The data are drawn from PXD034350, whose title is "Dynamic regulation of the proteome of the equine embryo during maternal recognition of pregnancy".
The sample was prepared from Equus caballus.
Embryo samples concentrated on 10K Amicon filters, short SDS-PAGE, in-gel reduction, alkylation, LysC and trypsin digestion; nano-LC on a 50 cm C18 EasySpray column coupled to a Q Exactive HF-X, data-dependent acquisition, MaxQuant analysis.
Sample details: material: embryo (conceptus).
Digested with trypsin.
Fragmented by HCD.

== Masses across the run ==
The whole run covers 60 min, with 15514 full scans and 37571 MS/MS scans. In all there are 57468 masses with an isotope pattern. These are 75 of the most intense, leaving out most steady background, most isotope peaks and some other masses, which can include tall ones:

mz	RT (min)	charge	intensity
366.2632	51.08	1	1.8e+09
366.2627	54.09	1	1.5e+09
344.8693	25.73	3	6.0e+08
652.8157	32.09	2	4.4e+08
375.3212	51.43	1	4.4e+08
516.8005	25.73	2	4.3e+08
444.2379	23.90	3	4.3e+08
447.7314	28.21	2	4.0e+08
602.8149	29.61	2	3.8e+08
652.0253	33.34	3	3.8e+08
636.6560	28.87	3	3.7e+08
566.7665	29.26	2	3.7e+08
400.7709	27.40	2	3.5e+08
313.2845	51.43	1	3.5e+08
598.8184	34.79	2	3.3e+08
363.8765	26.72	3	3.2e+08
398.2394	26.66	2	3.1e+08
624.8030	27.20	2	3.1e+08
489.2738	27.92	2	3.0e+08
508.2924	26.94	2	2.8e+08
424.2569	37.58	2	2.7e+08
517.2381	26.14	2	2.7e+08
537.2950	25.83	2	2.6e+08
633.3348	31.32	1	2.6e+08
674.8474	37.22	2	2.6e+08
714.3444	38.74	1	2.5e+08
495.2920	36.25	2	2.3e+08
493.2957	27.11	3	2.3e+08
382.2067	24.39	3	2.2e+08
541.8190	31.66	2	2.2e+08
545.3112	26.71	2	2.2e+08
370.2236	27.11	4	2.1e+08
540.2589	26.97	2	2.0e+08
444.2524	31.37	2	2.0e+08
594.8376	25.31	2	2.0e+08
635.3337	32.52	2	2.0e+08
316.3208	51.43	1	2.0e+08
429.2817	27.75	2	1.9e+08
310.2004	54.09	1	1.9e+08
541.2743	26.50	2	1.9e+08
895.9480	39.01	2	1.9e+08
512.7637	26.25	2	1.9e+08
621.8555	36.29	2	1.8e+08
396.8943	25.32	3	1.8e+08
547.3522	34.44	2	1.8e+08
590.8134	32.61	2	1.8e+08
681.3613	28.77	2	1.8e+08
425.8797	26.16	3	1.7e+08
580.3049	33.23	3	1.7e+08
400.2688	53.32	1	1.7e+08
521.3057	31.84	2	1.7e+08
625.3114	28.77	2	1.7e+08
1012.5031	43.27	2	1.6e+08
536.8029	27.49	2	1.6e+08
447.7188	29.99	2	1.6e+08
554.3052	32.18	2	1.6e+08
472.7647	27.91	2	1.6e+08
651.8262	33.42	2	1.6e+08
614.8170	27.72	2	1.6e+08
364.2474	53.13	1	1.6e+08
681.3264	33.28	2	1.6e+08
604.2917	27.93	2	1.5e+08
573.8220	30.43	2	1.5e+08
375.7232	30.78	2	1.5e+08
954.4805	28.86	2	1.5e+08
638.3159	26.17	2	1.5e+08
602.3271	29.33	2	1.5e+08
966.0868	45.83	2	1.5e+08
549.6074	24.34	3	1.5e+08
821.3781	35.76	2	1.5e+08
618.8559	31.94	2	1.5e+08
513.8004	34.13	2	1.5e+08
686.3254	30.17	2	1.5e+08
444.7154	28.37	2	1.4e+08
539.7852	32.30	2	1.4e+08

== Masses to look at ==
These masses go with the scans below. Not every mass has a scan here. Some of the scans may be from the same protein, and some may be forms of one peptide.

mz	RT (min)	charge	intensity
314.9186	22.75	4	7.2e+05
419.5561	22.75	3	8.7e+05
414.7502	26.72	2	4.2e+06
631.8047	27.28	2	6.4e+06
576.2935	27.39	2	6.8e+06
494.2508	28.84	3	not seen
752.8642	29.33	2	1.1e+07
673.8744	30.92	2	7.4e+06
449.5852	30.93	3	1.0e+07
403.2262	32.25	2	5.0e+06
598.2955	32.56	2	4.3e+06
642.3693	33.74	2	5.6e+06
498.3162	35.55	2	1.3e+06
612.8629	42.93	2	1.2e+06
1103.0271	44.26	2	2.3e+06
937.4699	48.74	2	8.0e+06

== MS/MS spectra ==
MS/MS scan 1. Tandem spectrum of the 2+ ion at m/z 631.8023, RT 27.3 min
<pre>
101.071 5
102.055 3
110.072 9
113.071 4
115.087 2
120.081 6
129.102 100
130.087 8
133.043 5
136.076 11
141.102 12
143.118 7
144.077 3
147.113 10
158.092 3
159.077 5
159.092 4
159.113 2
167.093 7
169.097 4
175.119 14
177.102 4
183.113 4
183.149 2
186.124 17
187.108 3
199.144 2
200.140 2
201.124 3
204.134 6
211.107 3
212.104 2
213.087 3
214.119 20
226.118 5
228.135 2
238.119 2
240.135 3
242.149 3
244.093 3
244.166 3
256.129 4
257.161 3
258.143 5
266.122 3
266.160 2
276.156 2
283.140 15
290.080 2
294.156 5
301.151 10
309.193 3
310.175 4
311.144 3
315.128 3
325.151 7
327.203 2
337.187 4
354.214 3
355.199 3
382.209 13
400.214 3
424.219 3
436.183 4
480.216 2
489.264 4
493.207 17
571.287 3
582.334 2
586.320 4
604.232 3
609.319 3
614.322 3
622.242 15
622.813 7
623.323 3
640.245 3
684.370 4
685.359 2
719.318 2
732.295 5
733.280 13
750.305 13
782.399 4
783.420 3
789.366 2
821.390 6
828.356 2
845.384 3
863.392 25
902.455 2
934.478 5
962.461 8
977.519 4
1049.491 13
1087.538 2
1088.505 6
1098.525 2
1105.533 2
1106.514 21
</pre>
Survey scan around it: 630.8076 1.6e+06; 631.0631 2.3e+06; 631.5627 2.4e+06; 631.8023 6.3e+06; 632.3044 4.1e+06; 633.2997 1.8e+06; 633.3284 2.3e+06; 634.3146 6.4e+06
Call: [+57.0215]-VGSVLQEGC[+57.0215]EK (85%)
Peak assignments:
101.071: imm(Q)
102.055: imm(E)
129.102: a1
130.087: y1-NH3
133.043: imm(C(cam))
147.113: y1
159.113: internal-SV-CO
169.097: internal-SV-H2O
186.124: a2
187.108: internal-SV
214.119: b2
242.149: internal-LQ
258.143: y2-H2O
276.156: y2
283.140: b3-H2O
290.080: internal-C[+57.0215]E
301.151: b3
315.128: internal-QEG
382.209: b4-H2O
400.214: b4
436.183: y3
493.207: y4
732.295: y6-H2O
733.280: y6-NH3
750.305: y6
845.384: y7-H2O
863.392: y7
962.461: y8
1049.491: y9
1088.505: y10-H2O
1106.514: y10

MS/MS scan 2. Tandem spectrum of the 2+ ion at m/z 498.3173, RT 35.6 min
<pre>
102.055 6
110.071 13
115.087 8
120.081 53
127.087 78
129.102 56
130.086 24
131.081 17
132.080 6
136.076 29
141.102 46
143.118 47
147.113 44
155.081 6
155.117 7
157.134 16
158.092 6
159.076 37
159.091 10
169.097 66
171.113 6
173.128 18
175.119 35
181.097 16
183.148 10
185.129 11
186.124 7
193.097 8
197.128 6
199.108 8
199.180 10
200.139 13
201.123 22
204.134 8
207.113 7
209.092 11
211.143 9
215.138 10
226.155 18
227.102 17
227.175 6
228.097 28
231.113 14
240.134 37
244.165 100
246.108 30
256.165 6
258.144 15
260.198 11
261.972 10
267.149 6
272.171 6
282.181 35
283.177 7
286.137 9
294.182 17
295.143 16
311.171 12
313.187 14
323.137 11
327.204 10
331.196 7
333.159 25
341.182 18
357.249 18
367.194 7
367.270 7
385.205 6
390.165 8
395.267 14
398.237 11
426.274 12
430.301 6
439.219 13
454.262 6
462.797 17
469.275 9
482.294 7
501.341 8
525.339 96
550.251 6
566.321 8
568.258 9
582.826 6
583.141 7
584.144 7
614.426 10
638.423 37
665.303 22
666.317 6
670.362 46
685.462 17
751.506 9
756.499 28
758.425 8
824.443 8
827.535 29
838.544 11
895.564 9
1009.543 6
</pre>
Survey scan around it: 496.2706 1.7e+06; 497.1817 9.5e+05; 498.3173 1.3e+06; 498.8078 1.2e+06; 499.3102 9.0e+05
Call: APAAALAAVLK (99%)
Peak assignments:
129.102: y1-H2O
130.086: y1-NH3
141.102: a2
147.113: y1
169.097: b2
240.134: b3
256.165: internal-AAL
260.198: y2
283.177: a4
311.171: b4
327.204: internal-AAAL
430.301: y4
462.797: y10++
501.341: y5
614.426: y6
685.462: y7
756.499: y8
827.535: y9

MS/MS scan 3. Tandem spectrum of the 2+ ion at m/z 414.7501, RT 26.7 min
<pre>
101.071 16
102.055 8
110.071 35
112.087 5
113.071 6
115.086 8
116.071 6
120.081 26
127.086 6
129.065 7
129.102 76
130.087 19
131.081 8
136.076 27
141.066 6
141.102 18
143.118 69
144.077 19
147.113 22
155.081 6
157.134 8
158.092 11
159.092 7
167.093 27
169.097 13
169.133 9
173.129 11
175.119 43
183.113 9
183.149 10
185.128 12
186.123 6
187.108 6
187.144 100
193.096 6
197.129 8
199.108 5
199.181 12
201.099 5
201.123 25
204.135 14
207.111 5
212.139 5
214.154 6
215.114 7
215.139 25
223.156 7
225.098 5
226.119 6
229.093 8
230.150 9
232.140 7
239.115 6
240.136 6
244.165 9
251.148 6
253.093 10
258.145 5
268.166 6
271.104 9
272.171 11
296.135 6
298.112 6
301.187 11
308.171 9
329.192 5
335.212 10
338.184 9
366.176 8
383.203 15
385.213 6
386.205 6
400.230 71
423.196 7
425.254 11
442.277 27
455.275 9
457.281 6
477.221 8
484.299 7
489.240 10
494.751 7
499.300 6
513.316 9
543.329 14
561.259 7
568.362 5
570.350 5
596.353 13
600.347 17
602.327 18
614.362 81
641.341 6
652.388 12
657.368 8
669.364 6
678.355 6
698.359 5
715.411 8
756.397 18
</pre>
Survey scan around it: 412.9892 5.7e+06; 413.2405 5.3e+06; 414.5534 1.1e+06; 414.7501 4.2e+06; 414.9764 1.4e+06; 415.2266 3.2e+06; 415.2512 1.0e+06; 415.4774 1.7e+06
Call: TLATPAVR (60%) / LTTAPLGR (5%)
The fragments do not clearly separate these candidates.
Peak assignments for the first candidate:
112.087: imm(R-NH3)
158.092: y1-NH3
175.119: y1
187.144: a2
197.129: b2-H2O
215.139: b2
268.166: b3-H2O
425.254: y4-NH3
442.277: y4
543.329: y5
596.353: y6-H2O
614.362: y6

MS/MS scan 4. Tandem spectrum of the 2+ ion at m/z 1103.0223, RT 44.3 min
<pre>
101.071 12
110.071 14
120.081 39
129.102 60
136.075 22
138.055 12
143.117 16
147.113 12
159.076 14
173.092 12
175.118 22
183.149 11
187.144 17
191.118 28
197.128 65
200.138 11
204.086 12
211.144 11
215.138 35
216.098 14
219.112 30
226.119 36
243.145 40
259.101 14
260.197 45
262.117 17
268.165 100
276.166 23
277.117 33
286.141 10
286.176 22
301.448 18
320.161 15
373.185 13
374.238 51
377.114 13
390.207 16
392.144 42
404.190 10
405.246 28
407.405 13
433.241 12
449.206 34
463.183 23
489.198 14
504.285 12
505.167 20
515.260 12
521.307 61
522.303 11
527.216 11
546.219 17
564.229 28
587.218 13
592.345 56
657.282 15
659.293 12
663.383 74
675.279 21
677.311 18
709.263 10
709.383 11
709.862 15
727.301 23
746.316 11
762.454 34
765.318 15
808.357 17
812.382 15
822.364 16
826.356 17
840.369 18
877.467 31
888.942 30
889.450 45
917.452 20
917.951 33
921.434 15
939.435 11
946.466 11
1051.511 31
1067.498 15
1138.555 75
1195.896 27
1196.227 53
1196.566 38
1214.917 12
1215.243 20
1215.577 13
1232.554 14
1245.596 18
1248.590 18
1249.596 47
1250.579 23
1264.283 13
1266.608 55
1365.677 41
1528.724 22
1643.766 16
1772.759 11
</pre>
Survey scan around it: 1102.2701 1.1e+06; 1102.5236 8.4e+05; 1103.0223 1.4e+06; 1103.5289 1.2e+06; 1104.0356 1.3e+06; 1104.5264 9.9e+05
Call: none found

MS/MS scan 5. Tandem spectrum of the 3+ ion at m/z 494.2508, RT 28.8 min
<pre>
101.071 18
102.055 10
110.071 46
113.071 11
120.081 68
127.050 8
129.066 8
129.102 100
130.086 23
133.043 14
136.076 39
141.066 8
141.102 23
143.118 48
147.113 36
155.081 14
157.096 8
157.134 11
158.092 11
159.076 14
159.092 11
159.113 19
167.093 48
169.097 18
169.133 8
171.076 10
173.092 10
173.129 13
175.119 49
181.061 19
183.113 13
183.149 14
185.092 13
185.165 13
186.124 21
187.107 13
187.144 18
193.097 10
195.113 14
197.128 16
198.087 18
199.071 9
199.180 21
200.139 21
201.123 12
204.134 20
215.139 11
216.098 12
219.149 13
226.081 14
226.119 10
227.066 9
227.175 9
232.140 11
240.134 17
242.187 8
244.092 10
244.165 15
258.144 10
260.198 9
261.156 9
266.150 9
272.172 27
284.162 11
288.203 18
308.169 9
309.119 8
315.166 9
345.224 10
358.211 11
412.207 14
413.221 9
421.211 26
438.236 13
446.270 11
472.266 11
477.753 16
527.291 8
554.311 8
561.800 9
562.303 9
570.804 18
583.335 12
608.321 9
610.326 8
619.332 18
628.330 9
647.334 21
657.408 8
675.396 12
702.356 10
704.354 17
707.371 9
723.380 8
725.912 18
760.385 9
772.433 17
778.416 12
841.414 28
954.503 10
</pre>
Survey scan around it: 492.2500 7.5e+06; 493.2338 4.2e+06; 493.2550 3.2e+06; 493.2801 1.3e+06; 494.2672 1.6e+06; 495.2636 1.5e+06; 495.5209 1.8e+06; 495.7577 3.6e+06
Call: QDPSVLH[+57.0215]TEELR (40%) / QDPSVLHTE[+57.0215]ELR (15%) / QDPSVLHTEE[+57.0215]LR (15%)
Too few site-determining ions to place the modification firmly.
Peak assignments for the first candidate:
101.071: a1
102.055: imm(E)
110.071: imm(H)
158.092: y1-NH3
175.119: y1
216.098: a2
226.081: b2-H2O
227.066: b2-NH3
244.092: b2
266.150: internal-PSV-H2O
284.162: internal-PSV
288.203: y2
315.166: y5-H2O++
412.207: y6-H2O++
413.221: y10+++
421.211: y6++
477.753: y7++
527.291: y8++
561.800: y9-H2O++
562.303: y9-H2O++ iso1
570.804: y9++
610.326: y10-H2O++
619.332: y10++
647.334: y5
841.414: y6
954.503: y7

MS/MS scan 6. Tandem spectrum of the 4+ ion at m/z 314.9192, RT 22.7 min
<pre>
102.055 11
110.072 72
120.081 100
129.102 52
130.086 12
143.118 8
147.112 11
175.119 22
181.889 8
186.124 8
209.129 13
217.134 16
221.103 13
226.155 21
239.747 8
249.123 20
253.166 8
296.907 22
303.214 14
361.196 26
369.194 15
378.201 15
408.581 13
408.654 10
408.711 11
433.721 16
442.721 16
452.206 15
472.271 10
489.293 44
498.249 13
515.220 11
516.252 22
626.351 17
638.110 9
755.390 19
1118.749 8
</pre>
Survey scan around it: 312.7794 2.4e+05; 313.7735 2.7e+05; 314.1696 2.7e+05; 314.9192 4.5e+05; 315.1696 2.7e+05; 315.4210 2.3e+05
Call: KPFEEHWRK (99%)
Peak assignments:
102.055: imm(E)
110.072: imm(H)
120.081: imm(F)
129.102: y1-H2O
130.086: y1-NH3
147.112: y1
209.129: b2-NH3
226.155: b2
303.214: y2
369.194: y5-H2O++
378.201: y5++
433.721: y6-H2O++
442.721: y6++
472.271: y3-NH3
489.293: y3
516.252: y7++
626.351: y4
755.390: y5

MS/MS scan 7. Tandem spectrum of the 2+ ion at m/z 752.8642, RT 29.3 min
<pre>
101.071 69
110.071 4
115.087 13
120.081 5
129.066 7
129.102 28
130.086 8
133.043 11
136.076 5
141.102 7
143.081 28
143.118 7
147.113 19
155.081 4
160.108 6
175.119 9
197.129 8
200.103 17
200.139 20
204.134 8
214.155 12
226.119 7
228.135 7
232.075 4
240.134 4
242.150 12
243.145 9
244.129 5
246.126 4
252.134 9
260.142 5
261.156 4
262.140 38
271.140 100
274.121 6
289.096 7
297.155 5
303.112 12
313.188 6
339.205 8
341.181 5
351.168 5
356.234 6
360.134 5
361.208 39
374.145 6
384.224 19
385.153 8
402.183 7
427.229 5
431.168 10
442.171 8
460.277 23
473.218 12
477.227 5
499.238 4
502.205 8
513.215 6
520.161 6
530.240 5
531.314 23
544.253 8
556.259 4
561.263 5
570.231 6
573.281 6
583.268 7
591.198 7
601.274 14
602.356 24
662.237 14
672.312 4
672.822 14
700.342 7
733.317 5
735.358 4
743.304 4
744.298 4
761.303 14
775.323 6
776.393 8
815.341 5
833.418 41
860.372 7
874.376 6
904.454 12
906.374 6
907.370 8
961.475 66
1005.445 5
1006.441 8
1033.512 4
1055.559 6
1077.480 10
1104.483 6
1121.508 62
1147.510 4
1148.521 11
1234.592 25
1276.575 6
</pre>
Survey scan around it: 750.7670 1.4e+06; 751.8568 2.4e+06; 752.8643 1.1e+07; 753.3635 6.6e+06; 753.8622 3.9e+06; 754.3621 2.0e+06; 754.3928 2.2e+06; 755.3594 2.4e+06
Call: unidentified

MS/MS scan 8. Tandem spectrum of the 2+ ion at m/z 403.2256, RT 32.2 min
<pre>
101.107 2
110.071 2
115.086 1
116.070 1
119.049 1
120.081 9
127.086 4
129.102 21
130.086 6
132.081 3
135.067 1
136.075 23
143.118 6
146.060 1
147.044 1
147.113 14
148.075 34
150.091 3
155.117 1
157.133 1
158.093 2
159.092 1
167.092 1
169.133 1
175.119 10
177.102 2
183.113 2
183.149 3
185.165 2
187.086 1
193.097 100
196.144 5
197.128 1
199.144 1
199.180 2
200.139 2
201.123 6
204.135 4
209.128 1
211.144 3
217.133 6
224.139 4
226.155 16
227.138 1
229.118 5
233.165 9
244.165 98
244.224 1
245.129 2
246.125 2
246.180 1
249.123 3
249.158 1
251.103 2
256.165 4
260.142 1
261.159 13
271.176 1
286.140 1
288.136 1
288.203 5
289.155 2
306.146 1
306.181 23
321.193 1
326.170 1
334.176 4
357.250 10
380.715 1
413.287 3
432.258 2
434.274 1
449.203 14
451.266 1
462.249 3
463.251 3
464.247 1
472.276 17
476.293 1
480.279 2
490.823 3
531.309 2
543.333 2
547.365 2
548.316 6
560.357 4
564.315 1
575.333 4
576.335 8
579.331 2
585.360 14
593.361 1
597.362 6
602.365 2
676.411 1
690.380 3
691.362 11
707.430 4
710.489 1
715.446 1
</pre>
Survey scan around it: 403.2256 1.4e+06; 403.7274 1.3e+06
Call: LYGDIPK (45%) / LYGDLPK (45%)
These differ only by I and L, which have the same mass.
Peak assignments for the first candidate:
101.107: imm(K)
129.102: y1-H2O
130.086: y1-NH3
136.075: imm(Y)
147.113: y1
226.155: y2-H2O
227.138: y2-NH3
244.165: y2
249.158: a2
286.140: internal-GDI
306.181: a3
326.170: internal-DIP
334.176: b3
357.250: y3
449.203: b4
472.276: y4

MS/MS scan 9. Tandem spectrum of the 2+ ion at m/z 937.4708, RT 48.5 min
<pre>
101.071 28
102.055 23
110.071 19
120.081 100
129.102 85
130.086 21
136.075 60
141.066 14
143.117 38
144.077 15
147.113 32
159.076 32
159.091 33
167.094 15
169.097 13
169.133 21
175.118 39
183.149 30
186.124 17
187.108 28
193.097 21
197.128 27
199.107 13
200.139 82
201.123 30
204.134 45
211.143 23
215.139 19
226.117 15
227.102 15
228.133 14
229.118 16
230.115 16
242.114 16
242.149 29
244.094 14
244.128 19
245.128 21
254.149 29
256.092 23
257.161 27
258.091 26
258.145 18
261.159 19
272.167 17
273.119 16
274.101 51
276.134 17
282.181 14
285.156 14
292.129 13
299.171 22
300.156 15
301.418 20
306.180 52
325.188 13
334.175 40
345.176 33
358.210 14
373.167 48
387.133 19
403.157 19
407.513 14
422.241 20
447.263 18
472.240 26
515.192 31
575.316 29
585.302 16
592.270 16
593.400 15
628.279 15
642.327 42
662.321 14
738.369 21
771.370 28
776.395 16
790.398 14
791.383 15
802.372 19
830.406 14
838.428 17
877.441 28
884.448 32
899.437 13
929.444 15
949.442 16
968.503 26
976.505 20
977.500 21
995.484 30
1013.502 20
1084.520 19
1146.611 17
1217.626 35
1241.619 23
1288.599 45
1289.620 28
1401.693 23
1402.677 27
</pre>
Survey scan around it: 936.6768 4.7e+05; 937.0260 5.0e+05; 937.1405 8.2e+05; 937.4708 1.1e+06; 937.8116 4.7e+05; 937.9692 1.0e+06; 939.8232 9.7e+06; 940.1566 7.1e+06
Call: ASDVVLGFAELEGYFQK selected as M+1 (99%)
Peak assignments:
101.071: imm(Q)
102.055: imm(E)
120.081: imm(F)
129.102: y1-H2O
130.086: y1-NH3
136.075: imm(Y)
141.066: b2-H2O
147.113: y1
159.076: b2
256.092: b3-H2O
257.161: y2-H2O
258.145: y2-NH3
274.101: b3
276.134: internal-GFA
300.156: internal-LEG
345.176: a4
373.167: b4
422.241: y3
472.240: b5
585.302: y4
642.327: y5
771.370: y6
884.448: y7
995.484: y8-H2O
1013.502: y8
1084.520: y9
1288.599: y11
1401.693: y12

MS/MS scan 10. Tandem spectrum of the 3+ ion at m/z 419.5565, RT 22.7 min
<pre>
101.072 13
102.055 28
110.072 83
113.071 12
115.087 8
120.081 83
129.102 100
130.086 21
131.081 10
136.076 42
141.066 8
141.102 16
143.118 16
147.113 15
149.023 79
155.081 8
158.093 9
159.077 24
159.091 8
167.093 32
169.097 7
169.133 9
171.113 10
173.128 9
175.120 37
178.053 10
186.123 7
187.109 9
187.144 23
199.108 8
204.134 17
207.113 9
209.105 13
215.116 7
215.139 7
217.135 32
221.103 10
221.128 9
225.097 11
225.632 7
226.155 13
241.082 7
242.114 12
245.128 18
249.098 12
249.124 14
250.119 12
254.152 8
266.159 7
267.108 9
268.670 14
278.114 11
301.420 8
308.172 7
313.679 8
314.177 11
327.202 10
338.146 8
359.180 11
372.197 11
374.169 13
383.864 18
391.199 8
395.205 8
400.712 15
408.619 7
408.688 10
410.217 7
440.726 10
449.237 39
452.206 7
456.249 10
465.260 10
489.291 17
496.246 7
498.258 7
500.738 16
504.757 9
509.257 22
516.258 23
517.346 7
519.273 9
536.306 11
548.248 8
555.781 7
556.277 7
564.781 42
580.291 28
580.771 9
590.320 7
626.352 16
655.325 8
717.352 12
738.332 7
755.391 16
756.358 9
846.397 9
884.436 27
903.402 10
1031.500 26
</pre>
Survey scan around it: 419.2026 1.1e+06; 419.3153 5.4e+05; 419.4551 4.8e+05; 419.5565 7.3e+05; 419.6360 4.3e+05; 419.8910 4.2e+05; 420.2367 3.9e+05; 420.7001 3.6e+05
Same neutral mass as scan 6, in a different charge state and at about the same time. The peaks in common include scan 6's b2, y1, y3, y4, y5 and y7++.
Call: KPFEEHWRK (99%)
Peak assignments:
102.055: imm(E)
110.072: imm(H)
120.081: imm(F)
129.102: y1-H2O
130.086: y1-NH3
147.113: y1
159.091: imm(W)
226.155: b2
313.679: y4++
374.169: internal-PFE
489.291: y3
516.258: y7++
555.781: b8++
556.277: y8-NH3++
564.781: y8++
626.352: y4
755.391: y5
884.436: y6
1031.500: y7

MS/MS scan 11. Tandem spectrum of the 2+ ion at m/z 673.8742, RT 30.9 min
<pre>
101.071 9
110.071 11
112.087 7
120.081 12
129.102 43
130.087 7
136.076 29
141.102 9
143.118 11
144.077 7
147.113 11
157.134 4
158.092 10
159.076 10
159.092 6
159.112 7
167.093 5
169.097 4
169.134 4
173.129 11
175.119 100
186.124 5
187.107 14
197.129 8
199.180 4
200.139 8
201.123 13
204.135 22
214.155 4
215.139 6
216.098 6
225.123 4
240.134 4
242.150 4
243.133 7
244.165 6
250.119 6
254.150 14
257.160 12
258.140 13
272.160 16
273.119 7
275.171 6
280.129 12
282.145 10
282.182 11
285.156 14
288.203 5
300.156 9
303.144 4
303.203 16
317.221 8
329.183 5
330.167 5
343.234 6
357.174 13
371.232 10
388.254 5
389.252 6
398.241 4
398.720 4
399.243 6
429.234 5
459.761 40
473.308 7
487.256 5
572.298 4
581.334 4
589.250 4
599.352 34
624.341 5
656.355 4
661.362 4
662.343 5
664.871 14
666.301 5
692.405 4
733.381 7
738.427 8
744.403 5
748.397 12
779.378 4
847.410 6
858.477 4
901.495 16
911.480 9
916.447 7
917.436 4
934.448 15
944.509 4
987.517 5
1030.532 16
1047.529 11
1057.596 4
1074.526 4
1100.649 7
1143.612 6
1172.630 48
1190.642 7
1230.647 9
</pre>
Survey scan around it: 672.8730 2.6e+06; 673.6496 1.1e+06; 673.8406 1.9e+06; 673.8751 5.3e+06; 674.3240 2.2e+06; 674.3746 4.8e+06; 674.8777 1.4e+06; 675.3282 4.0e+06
Call: VSLEYRPVIDR (99%)
Peak assignments:
112.087: imm(R-NH3)
136.076: imm(Y)
158.092: y1-NH3
159.112: a2
169.097: b2-H2O
175.119: y1
187.107: b2
273.119: y2-NH3
282.182: b3-H2O
330.167: internal-SLE
429.234: b4
459.761: y7++
581.334: y5-H2O
599.352: y5
624.341: y10++
664.871: prec-H2O++
738.427: y6-NH3
748.397: b6
901.495: y7-NH3
944.509: b8
1030.532: y8-NH3
1057.596: b9
1143.612: y9-NH3
1172.630: b10
1230.647: y10-NH3

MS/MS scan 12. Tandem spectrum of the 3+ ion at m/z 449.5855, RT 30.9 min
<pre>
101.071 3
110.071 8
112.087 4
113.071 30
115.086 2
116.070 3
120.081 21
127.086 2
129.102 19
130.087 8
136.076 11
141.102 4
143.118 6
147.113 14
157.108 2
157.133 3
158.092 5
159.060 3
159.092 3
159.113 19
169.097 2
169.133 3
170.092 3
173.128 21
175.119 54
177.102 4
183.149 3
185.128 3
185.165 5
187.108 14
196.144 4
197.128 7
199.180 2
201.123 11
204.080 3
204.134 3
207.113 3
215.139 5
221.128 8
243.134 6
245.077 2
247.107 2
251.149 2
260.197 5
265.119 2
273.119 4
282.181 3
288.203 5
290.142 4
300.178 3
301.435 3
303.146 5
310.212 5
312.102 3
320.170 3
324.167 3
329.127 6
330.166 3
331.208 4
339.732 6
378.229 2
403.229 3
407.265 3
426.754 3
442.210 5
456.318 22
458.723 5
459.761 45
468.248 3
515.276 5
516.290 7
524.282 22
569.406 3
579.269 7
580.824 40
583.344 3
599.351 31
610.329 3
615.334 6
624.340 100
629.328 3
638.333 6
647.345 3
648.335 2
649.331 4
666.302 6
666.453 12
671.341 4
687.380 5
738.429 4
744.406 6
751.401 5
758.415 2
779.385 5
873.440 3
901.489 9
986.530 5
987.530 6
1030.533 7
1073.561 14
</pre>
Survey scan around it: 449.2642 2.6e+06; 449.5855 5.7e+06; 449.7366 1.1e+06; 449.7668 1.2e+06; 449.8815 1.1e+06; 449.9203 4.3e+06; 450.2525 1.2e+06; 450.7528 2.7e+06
The same neutral mass as scan 11, in a different charge state and at about the same time. The peaks in common include that scan's b2, y1, y5, y7++ and y10++.
Call: VSLEYRPVIDR (99%)
Peak assignments:
112.087: imm(R-NH3)
136.076: imm(Y)
157.108: y1-H2O
158.092: y1-NH3
159.113: a2
169.097: b2-H2O
169.133: internal-PV-CO
173.128: internal-SL-CO
175.119: y1
187.108: b2
197.128: internal-PV
201.123: internal-SL
215.139: internal-LE-CO
243.134: internal-LE
273.119: y2-NH3
282.181: b3-H2O
300.178: y5++
310.212: internal-PVI
320.170: internal-YR
330.166: internal-SLE
378.229: y6++
403.229: y3
459.761: y7++
515.276: y8-H2O++
516.290: internal-YRPV
524.282: y8++
580.824: y9++
599.351: y5
615.334: y10-H2O++
624.340: y10++
738.429: y6-NH3
901.489: y7-NH3
1030.533: y8-NH3

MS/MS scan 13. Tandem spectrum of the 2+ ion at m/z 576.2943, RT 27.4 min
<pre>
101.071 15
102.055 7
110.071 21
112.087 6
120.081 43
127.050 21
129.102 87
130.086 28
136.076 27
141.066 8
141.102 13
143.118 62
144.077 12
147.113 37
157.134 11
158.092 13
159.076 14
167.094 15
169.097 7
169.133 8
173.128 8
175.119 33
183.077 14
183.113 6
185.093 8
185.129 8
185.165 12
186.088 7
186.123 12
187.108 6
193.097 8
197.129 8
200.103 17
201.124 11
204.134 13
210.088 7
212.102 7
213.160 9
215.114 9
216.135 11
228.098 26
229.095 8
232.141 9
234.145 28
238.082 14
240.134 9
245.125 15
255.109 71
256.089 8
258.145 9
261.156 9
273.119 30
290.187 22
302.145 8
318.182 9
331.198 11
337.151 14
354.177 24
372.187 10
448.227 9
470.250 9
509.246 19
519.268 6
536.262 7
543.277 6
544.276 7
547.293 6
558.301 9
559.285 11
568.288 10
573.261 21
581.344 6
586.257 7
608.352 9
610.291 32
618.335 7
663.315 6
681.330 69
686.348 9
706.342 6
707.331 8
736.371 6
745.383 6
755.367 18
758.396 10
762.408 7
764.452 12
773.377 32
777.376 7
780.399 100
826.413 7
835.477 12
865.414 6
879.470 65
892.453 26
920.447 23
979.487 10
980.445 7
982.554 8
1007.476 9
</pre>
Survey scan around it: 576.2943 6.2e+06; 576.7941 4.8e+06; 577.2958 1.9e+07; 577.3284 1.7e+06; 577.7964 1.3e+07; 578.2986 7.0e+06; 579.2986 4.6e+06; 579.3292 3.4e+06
Call: [+57.0215]-NTVVATGGYGR (70%)
Peak assignments:
112.087: imm(R-NH3)
136.076: imm(Y)
144.077: a1
158.092: y1-NH3
175.119: y1
215.114: y2-NH3
232.141: y2
245.125: a2
255.109: b2-H2O
256.089: b2-NH3
273.119: b2
354.177: b3-H2O
372.187: b3
509.246: y5
610.291: y6
663.315: y7-H2O
681.330: y7
780.399: y8
879.470: y9
892.453: a9
920.447: b9

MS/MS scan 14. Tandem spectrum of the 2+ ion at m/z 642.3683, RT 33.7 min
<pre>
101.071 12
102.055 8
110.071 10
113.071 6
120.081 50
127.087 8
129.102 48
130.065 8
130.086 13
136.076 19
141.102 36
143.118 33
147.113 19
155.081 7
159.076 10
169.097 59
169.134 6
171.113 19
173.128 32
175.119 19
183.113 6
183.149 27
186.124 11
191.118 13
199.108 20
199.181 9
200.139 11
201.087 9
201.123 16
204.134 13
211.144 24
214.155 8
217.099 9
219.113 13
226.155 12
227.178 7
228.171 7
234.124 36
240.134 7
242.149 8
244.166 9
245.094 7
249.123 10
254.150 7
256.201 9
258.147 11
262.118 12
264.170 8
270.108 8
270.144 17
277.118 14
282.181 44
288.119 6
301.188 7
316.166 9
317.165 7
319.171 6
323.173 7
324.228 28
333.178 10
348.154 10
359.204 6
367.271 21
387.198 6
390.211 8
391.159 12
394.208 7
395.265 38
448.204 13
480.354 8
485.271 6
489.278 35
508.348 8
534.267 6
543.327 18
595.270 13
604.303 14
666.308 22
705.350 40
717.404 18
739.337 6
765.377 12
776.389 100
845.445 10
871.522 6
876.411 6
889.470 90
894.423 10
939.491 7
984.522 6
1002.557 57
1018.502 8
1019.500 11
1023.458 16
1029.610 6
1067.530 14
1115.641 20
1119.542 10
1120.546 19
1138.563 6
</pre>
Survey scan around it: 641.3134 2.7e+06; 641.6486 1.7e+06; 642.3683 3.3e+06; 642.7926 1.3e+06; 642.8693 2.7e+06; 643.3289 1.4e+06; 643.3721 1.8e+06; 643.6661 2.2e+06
Call: no confident match

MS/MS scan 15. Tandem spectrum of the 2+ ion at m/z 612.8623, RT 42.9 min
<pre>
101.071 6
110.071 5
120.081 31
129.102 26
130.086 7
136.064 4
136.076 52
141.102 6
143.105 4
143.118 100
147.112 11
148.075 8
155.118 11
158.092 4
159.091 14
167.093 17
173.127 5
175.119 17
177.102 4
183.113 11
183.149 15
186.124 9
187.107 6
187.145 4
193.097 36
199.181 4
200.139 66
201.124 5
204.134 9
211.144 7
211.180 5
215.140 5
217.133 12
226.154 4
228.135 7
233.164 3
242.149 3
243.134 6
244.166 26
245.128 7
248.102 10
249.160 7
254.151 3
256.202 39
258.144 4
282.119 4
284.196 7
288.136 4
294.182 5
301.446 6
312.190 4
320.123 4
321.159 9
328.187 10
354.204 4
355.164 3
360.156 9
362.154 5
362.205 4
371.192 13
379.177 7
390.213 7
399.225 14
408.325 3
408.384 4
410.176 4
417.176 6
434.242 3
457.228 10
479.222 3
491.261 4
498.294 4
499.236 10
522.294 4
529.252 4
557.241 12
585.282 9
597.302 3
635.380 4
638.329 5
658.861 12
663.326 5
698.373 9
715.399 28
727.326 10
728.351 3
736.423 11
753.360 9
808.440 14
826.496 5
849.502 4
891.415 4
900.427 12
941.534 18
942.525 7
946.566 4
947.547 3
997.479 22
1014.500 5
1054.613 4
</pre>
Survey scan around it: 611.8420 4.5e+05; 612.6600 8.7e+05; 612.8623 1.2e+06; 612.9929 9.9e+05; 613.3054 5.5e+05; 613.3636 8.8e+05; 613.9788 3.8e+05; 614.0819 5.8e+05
Call: [+57.0215]-ILDVLEQIPK (75%)
Peak assignments:
101.071: imm(Q)
129.102: y1-H2O
130.086: y1-NH3
143.118: a1
147.112: y1
226.154: y2-H2O
244.166: y2
256.202: a2
284.196: b2
328.187: internal-LDV
371.192: internal-LEQ
399.225: b3
457.228: internal-DVLE
498.294: b4
826.496: y7
941.534: y8
1054.613: y9

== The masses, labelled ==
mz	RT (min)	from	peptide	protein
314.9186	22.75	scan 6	KPFEEHWRK	SDHA
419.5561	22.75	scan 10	KPFEEHWRK	SDHA
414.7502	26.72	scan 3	TLATPAVR (uncertain)	-
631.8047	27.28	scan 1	[+57.0215]-VGSVLQEGC[+57.0215]EK	SDHA
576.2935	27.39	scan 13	[+57.0215]-NTVVATGGYGR (uncertain)	SDHA, if the peptide is right
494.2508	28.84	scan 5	QDPSVLH[+57.0215]TEELR (only a guess)	Hsc70-interacting protein-like protein (A0A3Q2HLY5), if the peptide is right
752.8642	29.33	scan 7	not assigned	-
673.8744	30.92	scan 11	VSLEYRPVIDR	SDHA
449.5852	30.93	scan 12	VSLEYRPVIDR	SDHA
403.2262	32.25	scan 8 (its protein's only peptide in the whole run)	LYGDIPK (I or L uncertain)	GORASP1 (rests on one peptide)
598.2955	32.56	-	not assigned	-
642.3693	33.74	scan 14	not assigned	-
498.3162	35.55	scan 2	APAAALAAVLK	DHPS
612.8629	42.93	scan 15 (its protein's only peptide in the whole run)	[+57.0215]-ILDVLEQIPK (uncertain)	NADH dehydrogenase [ubiquinone] 1 alpha subcomplex subunit 5 (K9KEN6), if the peptide is right (rests on one peptide)
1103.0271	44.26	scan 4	not assigned	-
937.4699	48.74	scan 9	ASDVVLGFAELEGYFQK selected as M+1	GALM

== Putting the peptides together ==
- Scans 1, 6, 10, 11 and 12: 3 peptides of Succinate dehydrogenase [ubiquinone] flavoprotein subunit, mitochondrial (SDHA, A0A3Q2LMT8). These scans cover residues 545-555, 633-641 and 654-664 of its 681 residues. Scan 13 may belong here too.